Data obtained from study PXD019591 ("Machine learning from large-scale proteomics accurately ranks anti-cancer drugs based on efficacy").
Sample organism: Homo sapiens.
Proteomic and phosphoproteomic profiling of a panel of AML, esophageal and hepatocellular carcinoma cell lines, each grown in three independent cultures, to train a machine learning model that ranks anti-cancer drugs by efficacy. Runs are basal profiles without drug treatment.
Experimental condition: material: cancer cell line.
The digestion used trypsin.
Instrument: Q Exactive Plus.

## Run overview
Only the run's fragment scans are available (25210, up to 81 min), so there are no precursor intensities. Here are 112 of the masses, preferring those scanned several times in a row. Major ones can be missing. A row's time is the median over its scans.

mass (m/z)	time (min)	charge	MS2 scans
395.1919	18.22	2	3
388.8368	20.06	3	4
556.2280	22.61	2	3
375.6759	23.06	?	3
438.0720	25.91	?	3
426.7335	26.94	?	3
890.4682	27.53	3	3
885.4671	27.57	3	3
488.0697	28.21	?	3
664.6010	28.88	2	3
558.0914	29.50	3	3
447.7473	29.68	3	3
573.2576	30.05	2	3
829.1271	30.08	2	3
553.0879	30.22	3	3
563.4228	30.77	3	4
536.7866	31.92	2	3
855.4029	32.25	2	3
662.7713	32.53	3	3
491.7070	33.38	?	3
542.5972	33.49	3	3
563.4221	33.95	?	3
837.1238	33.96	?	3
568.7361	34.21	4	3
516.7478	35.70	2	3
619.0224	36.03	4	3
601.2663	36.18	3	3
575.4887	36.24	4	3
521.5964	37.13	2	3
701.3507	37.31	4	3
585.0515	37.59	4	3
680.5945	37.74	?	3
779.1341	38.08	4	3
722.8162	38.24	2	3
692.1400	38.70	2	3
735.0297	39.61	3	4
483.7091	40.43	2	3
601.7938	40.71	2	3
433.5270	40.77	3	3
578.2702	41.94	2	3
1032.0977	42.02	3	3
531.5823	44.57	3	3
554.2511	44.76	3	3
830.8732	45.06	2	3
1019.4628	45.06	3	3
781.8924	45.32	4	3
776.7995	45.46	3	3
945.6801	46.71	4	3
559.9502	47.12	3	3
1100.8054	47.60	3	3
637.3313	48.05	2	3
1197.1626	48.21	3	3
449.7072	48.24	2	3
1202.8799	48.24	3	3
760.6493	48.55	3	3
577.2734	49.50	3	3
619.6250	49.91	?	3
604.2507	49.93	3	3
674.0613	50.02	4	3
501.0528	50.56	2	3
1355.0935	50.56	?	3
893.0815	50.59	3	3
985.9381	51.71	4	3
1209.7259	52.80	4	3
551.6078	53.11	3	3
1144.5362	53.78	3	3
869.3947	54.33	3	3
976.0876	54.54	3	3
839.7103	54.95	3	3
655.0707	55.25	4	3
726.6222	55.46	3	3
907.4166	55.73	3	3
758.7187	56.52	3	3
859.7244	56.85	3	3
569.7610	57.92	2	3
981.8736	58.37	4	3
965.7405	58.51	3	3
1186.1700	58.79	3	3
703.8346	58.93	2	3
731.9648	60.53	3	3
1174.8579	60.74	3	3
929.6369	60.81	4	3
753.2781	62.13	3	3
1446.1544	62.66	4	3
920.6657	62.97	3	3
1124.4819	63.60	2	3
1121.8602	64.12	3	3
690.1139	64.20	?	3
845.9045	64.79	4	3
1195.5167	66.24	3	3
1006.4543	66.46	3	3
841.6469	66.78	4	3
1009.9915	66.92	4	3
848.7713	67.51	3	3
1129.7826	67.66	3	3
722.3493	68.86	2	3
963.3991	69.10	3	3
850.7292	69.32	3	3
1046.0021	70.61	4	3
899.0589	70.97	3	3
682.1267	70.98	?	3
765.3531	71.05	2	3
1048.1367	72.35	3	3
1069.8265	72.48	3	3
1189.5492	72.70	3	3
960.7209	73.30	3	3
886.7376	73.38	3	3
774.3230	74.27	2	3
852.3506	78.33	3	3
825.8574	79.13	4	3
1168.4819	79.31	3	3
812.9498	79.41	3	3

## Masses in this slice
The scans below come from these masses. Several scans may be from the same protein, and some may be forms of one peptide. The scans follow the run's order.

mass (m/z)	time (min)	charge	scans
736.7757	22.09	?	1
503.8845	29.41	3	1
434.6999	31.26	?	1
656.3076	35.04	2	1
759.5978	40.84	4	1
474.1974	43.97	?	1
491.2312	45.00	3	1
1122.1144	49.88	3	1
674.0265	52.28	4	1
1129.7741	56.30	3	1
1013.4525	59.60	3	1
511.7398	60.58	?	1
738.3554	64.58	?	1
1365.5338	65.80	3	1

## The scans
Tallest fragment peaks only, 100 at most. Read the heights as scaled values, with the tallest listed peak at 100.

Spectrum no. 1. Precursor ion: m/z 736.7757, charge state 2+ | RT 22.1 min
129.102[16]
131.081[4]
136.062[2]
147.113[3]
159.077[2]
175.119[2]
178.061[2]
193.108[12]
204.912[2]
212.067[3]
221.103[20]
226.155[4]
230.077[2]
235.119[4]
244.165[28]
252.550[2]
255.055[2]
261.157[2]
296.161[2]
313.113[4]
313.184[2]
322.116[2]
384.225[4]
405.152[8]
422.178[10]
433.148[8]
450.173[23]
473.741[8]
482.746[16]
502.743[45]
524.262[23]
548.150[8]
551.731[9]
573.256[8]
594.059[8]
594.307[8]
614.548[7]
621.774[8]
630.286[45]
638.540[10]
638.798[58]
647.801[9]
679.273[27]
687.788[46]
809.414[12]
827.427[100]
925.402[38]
Ranked matches:
- NDT[+79.9663]HPTTGSAS[+79.9663]PK - probable
- NDT[+79.9663]HPTTGS[+79.9663]ASPK - outside chance
From: Myeloid cell surface antigen CD33 (CD33, P20138)
Peaks accounted for (best match): 827.427 is y9-98, 687.788 is parent-98^2+, 925.402 is y9, 244.165 is y2, 450.173 is b4-98, 482.746 is y10-98^2+, 129.102 is y1-18, 548.150 is b4, 573.256 is y11-98^2+, 226.155 is y2-18, 235.119 is internal HP, 313.113 is b3-98, 131.081 is internal TG-28, 384.225 is y4-98, 212.067 is b2-18, 147.113 is y1, 313.184 is y3-98, 230.077 is b2, 159.077 is internal TG

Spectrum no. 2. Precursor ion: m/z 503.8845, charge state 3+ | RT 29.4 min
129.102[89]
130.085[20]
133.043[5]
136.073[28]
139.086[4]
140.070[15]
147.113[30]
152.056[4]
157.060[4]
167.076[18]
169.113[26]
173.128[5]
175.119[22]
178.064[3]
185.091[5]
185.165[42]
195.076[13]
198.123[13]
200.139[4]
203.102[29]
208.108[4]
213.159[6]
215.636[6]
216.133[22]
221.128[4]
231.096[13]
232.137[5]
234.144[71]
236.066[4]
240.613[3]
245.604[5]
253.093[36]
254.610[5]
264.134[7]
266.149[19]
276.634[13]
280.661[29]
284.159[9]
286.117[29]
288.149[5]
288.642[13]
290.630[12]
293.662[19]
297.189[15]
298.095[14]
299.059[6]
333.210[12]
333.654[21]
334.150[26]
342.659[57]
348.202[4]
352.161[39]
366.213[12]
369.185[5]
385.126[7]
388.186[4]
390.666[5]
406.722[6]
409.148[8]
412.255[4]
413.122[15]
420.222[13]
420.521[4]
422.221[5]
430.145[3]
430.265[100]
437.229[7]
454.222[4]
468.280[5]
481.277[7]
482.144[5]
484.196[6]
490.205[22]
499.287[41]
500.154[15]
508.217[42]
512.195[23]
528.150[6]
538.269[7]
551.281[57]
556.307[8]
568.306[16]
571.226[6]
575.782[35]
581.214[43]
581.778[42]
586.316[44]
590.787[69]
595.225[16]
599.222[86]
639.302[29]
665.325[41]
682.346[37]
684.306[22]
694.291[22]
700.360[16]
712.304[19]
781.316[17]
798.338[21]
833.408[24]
Ranked matches:
- VDHC[+57.0215]SLNSS[+79.9663]PVSK - probable
From: Isoform 4 of CUGBP Elav-like family member 1 (CELF1, Q92879-4)
Peaks accounted for: 430.265 is y4, 129.102 is y1-18, 599.222 is b5, 234.144 is y2, 586.316 is y6-98, 581.214 is b5-18, 499.287 is y5-98, 352.161 is b3, 147.113 is y1, 334.150 is b3-18, 512.195 is b4, 216.133 is y2-18, 694.291 is b6-18, 798.338 is y7, 130.085 is y1-17, 266.149 is internal PVS-18, 293.662 is y6-98^2+, 712.304 is b6, 781.316 is y7-17, 700.360 is y7-98, 413.122 is internal DHC[+57.0215], 500.154 is internal DHC[+57.0215]S, 333.210 is y3, 284.159 is internal PVS, 385.126 is internal HC[+57.0215]S, 484.196 is a4, 571.226 is y10-17^2+, 215.636 is y4^2+, 133.043 is Imm-C(cam), 390.666 is y7-18^2+, 412.255 is y4-18

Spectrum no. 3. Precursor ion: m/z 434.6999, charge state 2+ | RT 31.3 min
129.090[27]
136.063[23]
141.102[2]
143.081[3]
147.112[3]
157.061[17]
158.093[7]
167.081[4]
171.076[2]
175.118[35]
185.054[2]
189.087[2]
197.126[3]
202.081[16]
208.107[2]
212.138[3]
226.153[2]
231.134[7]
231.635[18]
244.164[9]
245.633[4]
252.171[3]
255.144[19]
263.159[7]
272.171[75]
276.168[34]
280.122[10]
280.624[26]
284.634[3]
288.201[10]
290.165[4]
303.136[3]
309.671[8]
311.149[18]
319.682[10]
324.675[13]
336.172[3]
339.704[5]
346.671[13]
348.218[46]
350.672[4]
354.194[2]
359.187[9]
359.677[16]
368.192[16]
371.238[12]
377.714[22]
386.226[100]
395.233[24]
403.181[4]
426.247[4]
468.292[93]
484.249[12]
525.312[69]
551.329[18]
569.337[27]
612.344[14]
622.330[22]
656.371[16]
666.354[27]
Ranked matches:
- NSTT[+79.9663]LPR - probable
From: Vasodilator-stimulated phosphoprotein (VASP, P50552)
Peaks accounted for: 468.292 is y4-98, 272.171 is y2, 175.118 is y1, 569.337 is y5-98, 255.144 is y2-17, 656.371 is y6-98, 202.081 is b2, 158.093 is y1-17, 303.136 is b3, 185.054 is b2-17

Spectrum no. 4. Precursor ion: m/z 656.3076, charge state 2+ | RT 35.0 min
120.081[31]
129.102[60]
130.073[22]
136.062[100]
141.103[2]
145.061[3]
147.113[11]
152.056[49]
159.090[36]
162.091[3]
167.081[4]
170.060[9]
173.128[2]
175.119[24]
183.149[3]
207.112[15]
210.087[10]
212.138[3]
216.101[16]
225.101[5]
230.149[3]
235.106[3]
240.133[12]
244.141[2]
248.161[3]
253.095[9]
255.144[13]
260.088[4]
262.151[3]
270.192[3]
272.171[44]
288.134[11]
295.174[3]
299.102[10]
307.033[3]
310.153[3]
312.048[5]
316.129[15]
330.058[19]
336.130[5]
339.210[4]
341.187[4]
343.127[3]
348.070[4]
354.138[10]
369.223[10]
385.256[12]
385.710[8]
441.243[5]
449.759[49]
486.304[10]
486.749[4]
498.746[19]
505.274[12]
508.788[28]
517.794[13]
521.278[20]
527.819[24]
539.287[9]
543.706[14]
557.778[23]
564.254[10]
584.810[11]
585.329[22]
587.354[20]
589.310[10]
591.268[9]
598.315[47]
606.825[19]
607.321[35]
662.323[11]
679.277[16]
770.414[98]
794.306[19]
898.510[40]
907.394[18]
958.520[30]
Ranked matches:
- WEKNS[+79.9663]TTLPR - secure
From: Vasodilator-stimulated phosphoprotein (VASP, P50552)
Peaks accounted for: 770.414 is y7-98, 449.759 is y8-98^2+, 272.171 is y2, 898.510 is y8-98, 159.090 is Imm-W, 607.321 is parent-98^2+, 175.119 is y1, 587.354 is y5, 498.746 is y8^2+, 316.129 is b2, 255.144 is y2-17, 385.256 is y3, 288.134 is a2, 486.304 is y4, 385.710 is y7-98^2+

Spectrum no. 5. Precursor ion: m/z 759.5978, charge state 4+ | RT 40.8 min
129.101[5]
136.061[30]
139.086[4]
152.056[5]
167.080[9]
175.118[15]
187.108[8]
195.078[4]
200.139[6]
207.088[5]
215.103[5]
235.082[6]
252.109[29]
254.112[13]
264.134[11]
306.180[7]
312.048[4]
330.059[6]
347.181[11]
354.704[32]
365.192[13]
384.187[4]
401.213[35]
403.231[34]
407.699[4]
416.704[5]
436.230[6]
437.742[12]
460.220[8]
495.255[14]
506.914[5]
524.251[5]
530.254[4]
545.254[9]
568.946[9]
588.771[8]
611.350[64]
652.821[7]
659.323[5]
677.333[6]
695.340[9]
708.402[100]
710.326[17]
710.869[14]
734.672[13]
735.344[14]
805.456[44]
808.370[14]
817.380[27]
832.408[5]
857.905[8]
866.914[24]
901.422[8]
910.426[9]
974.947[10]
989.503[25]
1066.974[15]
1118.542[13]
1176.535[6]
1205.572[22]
Ranked matches:
- HNIAGTTHSGAEKDVDVSEDS[+79.9663]PPPLPER - secure
From: Tyrosine-protein phosphatase non-receptor type 12 (PTPN12, Q05209)
Peaks accounted for: 708.402 is y6, 611.350 is y5, 805.456 is y7, 401.213 is y3, 403.231 is y7^2+, 354.704 is y6^2+, 252.109 is b2, 817.380 is b16^2+, 989.503 is y9-98, 866.914 is b17^2+, 1205.572 is y11-98, 710.326 is b14^2+, 175.118 is y1, 1066.974 is b21-98^2+, 808.370 is b16-18^2+, 495.255 is y9-98^2+, 365.192 is b3, 1118.542 is y10-98, 437.742 is y8-98^2+, 347.181 is b3-18, 974.947 is b19^2+, 910.426 is b18^2+, 545.254 is b16^3+, 695.340 is b7, 588.771 is b12^2+, 857.905 is b17-18^2+, 187.108 is internal VS, 901.422 is b9-18, 460.220 is b9^2+, 652.821 is b13^2+, 306.180 is y5^2+, 677.333 is b7-18, 235.082 is b2-17, 1176.535 is b12, 436.230 is b4, 416.704 is b8^2+, 524.251 is b11^2+, 215.103 is internal DV, 832.408 is b8, 506.914 is b15^3+, 384.187 is y3-17, 407.699 is b8-18^2+

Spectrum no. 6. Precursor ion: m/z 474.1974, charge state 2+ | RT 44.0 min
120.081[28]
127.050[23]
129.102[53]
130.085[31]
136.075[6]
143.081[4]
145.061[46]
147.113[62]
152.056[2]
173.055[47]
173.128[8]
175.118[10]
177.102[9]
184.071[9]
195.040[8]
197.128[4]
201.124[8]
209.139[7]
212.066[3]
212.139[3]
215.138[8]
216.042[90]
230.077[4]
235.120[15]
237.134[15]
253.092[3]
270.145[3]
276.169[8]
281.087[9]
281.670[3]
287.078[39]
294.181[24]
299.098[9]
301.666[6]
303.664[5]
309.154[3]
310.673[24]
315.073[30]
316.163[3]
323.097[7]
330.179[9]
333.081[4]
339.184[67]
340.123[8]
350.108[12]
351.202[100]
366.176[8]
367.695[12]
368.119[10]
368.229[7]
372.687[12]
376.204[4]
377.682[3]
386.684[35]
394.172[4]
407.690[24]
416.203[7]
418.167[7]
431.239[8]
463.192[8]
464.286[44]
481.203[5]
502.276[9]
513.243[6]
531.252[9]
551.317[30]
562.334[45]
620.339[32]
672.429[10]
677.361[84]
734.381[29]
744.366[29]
Ranked matches:
- DGGS[+79.9663]SLGFK - secure
From: Insulin receptor (INSR, P06213)
Peaks accounted for: 351.202 is y3, 677.361 is y7-98, 339.184 is y7-98^2+, 147.113 is y1, 129.102 is y1-18, 173.055 is b2, 145.061 is a2, 464.286 is y4, 620.339 is y6-98, 130.085 is y1-17, 551.317 is y5, 734.381 is y8-98, 120.081 is Imm-F, 294.181 is y2, 310.673 is y6-98^2+, 350.108 is internal S[+79.9663]SL-18, 367.695 is y8-98^2+, 368.119 is internal S[+79.9663]SL, 299.098 is b4-98, 276.169 is y2-18, 201.124 is internal SL, 173.128 is internal SL-28, 230.077 is b3, 212.066 is b3-18

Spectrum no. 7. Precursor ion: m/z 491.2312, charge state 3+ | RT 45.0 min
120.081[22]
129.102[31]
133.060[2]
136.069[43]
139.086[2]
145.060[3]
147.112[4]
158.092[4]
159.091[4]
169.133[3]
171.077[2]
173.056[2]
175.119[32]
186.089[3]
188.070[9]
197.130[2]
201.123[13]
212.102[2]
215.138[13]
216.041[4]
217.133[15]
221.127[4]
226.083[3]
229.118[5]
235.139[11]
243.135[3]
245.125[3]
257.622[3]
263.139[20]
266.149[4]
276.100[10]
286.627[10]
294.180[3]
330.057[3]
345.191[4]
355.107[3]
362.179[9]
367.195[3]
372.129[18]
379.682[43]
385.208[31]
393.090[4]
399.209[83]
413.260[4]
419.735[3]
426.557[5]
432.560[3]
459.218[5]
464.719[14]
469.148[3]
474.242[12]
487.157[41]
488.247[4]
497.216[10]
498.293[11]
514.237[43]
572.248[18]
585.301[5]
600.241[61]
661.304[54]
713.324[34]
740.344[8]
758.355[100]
Ranked matches:
- Y[+79.9663]KDILPFDHSR isolated at M+1 - secure
From: Tyrosine-protein phosphatase non-receptor type 12 (PTPN12, Q05209)
Peaks accounted for: 758.355 is y6, 399.209 is y3, 600.241 is b4, 661.304 is y5, 379.682 is y6^2+, 514.237 is y4, 487.157 is b3, 713.324 is b5, 175.119 is y1, 120.081 is Imm-F, 572.248 is a4, 372.129 is b2, 201.123 is internal DI-28, 497.216 is internal PFDH, 740.344 is y6-18, 229.118 is internal DI, 158.092 is y1-17, 216.041 is a1, 469.148 is b3-18, 355.107 is b2-17, 245.125 is y2-17, 257.622 is y4^2+

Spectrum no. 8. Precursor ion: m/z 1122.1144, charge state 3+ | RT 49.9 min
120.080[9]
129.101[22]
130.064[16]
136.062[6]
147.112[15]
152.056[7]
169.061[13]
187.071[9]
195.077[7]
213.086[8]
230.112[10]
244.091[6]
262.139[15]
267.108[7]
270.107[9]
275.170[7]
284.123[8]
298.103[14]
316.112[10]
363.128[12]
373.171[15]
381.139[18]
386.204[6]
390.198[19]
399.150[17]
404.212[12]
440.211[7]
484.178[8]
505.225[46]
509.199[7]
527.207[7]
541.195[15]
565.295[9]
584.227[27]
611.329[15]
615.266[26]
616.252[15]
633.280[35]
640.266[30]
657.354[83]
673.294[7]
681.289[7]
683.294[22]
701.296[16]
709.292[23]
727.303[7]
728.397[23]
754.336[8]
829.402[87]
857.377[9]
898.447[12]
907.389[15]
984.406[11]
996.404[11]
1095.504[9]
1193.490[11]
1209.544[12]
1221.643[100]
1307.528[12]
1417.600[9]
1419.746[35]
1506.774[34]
Ranked matches:
- EGETQGVAFEHESPADFQNS[+79.9663]QS[+79.9663]PVQDQDK - favoured
- EGETQGVAFEHES[+79.9663]PADFQNSQS[+79.9663]PVQDQDK - outside chance
From: RNA-binding protein 6 (RBM6, P78332)
Peaks accounted for (best match): 829.402 is y7, 505.225 is y4, 633.280 is y5, 584.227 is b6-18, 615.266 is y5-18, 683.294 is b7-18, 129.101 is y1-18, 390.198 is y3, 399.150 is b4-18, 907.389 is b17-18^2+, 616.252 is y5-17, 262.139 is y2, 373.171 is y3-17, 147.112 is y1, 298.103 is b3-18, 169.061 is b2-18, 1307.528 is y11-98, 1193.490 is y10-98, 996.404 is y8, 230.112 is internal TQ, 316.112 is b3, 187.071 is b2, 120.080 is Imm-F, 284.123 is internal PAD, 754.336 is b8-18, 673.294 is internal PADFQN, 527.207 is b5-18, 440.211 is internal PVQD, 267.108 is internal EH, 244.091 is internal QD, 386.204 is internal TQGV

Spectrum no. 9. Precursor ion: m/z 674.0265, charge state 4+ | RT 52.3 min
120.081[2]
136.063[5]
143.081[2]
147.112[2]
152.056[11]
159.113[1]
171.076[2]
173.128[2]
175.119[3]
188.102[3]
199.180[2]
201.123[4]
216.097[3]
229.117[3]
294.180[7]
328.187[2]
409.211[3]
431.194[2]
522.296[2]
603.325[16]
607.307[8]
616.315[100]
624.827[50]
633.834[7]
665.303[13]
Ranked matches:
- NTVDLVTTC[+57.0215]HIHS[+79.9663]SS[+79.9663]DDEIDFK - outside chance
- NTVDLVTTC[+57.0215]HIHSS[+79.9663]S[+79.9663]DDEIDFK - outside chance
- NTVDLVTTC[+57.0215]HIHS[+79.9663]S[+79.9663]SDDEIDFK - outside chance
From: Serine/threonine-protein phosphatase 6 regulatory subunit 3 (PPP6R3, Q5H9R7), if the peptide is right
Peaks accounted for (best match): 294.180 is y2, 188.102 is a2, 409.211 is y3, 216.097 is b2, 147.112 is y1, 120.081 is Imm-F, 522.296 is y4

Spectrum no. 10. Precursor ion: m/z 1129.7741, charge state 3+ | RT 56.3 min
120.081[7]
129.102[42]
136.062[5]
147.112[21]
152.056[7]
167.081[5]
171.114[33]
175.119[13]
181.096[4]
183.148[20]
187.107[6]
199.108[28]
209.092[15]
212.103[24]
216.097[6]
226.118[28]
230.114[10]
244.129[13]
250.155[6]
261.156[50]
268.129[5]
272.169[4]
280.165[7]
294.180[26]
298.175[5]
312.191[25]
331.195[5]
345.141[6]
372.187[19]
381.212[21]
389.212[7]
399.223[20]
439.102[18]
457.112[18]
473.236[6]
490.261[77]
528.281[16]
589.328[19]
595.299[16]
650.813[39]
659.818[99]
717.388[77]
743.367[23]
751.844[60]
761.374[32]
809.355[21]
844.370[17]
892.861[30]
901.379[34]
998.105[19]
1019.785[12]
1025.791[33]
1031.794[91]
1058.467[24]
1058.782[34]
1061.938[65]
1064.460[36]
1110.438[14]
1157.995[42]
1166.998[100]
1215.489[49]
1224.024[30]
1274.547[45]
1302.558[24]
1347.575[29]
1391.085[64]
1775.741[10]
Ranked matches:
- TPLSFTNPLHS[+79.9663]DDS[+79.9663]DS[+79.9663]DERNSDGAVTQNK - favoured
- TPLSFTNPLHS[+79.9663]DDS[+79.9663]DSDERNS[+79.9663]DGAVTQNK - outside chance
From: Tyrosine-protein phosphatase non-receptor type 12 (PTPN12, Q05209)
Peaks accounted for (best match): 659.818 is y12^2+, 717.388 is y7, 490.261 is y4, 751.844 is y14-98^2+, 261.156 is y2, 129.102 is y1-18, 650.813 is y12-18^2+, 171.114 is a2, 761.374 is b7, 892.861 is y16-98^2+, 199.108 is b2, 294.180 is b3-18, 312.191 is b3, 212.103 is internal NP, 743.367 is b7-18, 147.112 is y1, 381.212 is b4-18, 809.355 is y15-98^2+, 399.223 is b4, 589.328 is y5, 372.187 is y3-17, 595.299 is y11^2+, 528.281 is b5-18, 244.129 is y2-17, 230.114 is internal TQ, 280.165 is internal PLS-18, 120.081 is Imm-F, 389.212 is y3, 473.236 is y4-17, 216.097 is internal TN, 298.175 is internal PLS, 181.096 is b2-18

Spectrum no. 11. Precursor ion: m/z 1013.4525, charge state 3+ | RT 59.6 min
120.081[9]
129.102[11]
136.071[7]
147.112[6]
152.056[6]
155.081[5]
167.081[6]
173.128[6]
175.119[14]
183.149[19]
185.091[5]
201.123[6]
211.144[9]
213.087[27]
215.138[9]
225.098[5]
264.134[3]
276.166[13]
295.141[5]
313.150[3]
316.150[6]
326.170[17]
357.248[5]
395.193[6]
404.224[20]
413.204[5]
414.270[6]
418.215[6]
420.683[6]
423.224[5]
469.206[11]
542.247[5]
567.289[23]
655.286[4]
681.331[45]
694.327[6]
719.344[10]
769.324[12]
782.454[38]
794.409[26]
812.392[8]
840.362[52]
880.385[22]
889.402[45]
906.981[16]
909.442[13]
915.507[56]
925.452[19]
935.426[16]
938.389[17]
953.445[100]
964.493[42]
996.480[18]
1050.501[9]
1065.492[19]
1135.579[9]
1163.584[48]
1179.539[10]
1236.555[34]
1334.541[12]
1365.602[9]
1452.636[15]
Ranked matches:
- SFHGPENAIPIPDLSEGNS[+79.9663]SDINYQTR - probable
- SFHGPENAIPIPDLSEGNSS[+79.9663]DINYQTR - outside chance
From: Tyrosine-protein phosphatase non-receptor type 12 (PTPN12, Q05209)
Peaks accounted for (best match): 953.445 is b9, 840.362 is b8, 1163.584 is b11, 889.402 is y16-98^2+, 681.331 is y5, 213.087 is internal PD, 794.409 is y6, 567.289 is y4, 404.224 is y3, 183.149 is internal IP-28, 925.452 is a9, 1065.492 is y9-98, 996.480 is y8, 326.170 is internal IPD, 938.389 is y16^2+, 935.426 is b9-18, 1452.636 is y13-98, 175.119 is y1, 276.166 is y2, 909.442 is y7, 769.324 is b7, 1334.541 is y11, 120.081 is Imm-F, 1050.501 is b10, 211.144 is internal IP, 1365.602 is y12-98, 420.683 is b8^2+, 201.123 is internal LS, 173.128 is internal LS-28, 316.150 is internal DLS, 423.224 is internal PIPD, 413.204 is internal PDLS, 155.081 is internal GP, 185.091 is internal PD-28, 542.247 is internal PDLSE, 655.286 is b6

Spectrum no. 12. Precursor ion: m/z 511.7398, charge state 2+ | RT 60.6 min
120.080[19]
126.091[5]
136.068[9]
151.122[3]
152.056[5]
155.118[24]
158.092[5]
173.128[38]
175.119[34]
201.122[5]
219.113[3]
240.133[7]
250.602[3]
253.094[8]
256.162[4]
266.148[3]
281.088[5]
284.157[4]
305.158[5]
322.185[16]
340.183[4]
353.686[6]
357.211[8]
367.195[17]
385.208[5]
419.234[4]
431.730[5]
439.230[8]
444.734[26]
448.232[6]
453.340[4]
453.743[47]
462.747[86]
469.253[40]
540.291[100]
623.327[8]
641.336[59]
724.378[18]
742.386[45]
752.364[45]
Ranked matches:
- S[+79.9663]LTTAFFR - secure
From: Ras-related protein Rab-27A (RAB27A, P51159) (or a close relative)
Peaks accounted for: 540.291 is y4, 462.747 is parent-98^2+, 641.336 is y5, 742.386 is y6, 469.253 is y3, 175.119 is y1, 120.080 is Imm-F, 724.378 is y6-18, 322.185 is y2, 623.327 is y5-18, 253.094 is a2, 305.158 is y2-17, 385.208 is b4-98, 158.092 is y1-17, 281.088 is b2, 419.234 is y7-18^2+, 284.157 is b3-98, 219.113 is internal AF

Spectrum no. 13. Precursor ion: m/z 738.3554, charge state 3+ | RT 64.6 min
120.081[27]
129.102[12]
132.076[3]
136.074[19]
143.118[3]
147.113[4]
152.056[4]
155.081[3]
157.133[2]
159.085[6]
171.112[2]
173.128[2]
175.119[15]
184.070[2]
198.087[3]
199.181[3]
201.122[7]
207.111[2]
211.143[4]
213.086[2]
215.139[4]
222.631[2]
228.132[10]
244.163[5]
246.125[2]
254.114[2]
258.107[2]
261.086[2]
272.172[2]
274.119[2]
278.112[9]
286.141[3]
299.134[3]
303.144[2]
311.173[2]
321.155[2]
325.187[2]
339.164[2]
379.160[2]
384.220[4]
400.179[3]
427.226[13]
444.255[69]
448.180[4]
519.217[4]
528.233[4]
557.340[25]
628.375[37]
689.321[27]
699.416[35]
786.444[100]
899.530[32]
Ranked matches:
- YNS[+79.9663]TAGIGDLNQLSAAIPATR - favoured
- YNST[+79.9663]AGIGDLNQLSAAIPATR - outside chance
From: Copine-8 (CPNE8, Q86YQ8)
Peaks accounted for (best match): 786.444 is y8, 444.255 is y4, 628.375 is y6, 699.416 is y7, 899.530 is y9, 689.321 is b7-98, 557.340 is y5, 136.074 is Imm-Y, 175.119 is y1, 427.226 is y4-17, 228.132 is internal LN, 278.112 is b2, 201.122 is internal LS, 519.217 is b5-98, 448.180 is b4-98, 211.143 is internal IP, 143.118 is internal GI-28, 400.179 is internal GDLN, 286.141 is internal IGD, 261.086 is b2-17, 222.631 is y4^2+, 171.112 is internal GI, 173.128 is internal LS-28

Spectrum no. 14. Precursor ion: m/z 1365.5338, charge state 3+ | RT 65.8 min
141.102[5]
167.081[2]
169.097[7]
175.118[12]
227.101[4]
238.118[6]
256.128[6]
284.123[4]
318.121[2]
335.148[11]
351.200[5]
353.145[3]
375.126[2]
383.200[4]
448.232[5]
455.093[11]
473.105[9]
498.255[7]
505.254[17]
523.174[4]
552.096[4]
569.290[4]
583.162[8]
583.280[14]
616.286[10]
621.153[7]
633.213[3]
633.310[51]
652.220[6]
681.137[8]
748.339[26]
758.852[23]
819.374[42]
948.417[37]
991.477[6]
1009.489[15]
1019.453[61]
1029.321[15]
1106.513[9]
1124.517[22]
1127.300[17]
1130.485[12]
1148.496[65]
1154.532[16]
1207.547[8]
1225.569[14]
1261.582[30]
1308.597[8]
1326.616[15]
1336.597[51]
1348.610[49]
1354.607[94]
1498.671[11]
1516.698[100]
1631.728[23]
Ranked matches:
- EAPERPSLEDTEPS[+79.9663]DS[+79.9663]GDEMMDPASLEAEADQGLC[+57.0215]R - probable
From: Non-structural maintenance of chromosomes element 4 homolog A (NSMCE4A, Q9NXX6)
Peaks accounted for: 1516.698 is y14, 1354.607 is b12, 1148.496 is y10, 1019.453 is y9, 633.310 is y5, 1336.597 is b12-18, 1348.610 is y12, 819.374 is y7, 948.417 is y8, 1261.582 is y11, 748.339 is y6, 1631.728 is y15, 758.852 is y14^2+, 1124.517 is b10, 505.254 is y4, 1009.489 is b9, 1326.616 is a12, 1225.569 is b11, 583.280 is b5, 1130.485 is y10-18, 175.118 is y1, 335.148 is y2, 616.286 is y5-17, 1106.513 is b10-18, 1207.547 is b11-18, 169.097 is internal AP, 498.255 is internal PASLE, 256.128 is internal PAS, 991.477 is b9-18, 238.118 is internal PAS-18, 141.102 is internal AP-28, 448.232 is y3, 383.200 is internal PER, 569.290 is internal PASLEA, 227.101 is internal PE, 284.123 is internal DPA, 318.121 is y2-17

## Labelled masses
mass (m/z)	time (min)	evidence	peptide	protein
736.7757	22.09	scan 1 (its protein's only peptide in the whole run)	NDT[+79.9663]HPTTGSAS[+79.9663]PK (site uncertain)	CD33 (rests on one peptide)
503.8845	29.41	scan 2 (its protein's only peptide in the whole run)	VDHC[+57.0215]SLNSS[+79.9663]PVSK	CELF1 (rests on one peptide)
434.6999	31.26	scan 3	NSTT[+79.9663]LPR	VASP
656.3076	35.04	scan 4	WEKNS[+79.9663]TTLPR	VASP
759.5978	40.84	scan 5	HNIAGTTHSGAEKDVDVSEDS[+79.9663]PPPLPER	PTPN12
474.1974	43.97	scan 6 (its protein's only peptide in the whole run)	DGGS[+79.9663]SLGFK	INSR (rests on one peptide)
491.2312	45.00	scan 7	Y[+79.9663]KDILPFDHSR isolated at M+1	PTPN12
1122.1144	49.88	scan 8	EGETQGVAFEHESPADFQNS[+79.9663]QS[+79.9663]PVQDQDK (site uncertain)	RBM6
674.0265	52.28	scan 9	NTVDLVTTC[+57.0215]HIHS[+79.9663]SS[+79.9663]DDEIDFK (only a guess)	PPP6R3, if the peptide is right
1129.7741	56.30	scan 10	TPLSFTNPLHS[+79.9663]DDS[+79.9663]DS[+79.9663]DERNSDGAVTQNK (site uncertain)	PTPN12
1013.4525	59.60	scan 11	SFHGPENAIPIPDLSEGNS[+79.9663]SDINYQTR (site uncertain)	PTPN12
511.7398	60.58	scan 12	S[+79.9663]LTTAFFR	RAB27A (or a close relative)
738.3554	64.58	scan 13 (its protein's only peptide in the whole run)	YNS[+79.9663]TAGIGDLNQLSAAIPATR (site uncertain)	CPNE8 (rests on one peptide)
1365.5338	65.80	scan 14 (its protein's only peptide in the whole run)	EAPERPSLEDTEPS[+79.9663]DS[+79.9663]GDEMMDPASLEAEADQGLC[+57.0215]R	NSMCE4A (rests on one peptide)

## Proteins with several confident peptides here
- Scans 3 and 4: 2 peptides of Vasodilator-stimulated phosphoprotein (VASP, P50552). These scans cover residues 310-319 of its 380 residues.
- Scans 5, 7, 10 and 11: 4 peptides of Tyrosine-protein phosphatase non-receptor type 12 (PTPN12, Q05209). These scans cover residues 64-74, 537-563, 593-621 and 653-680 of its 780 residues.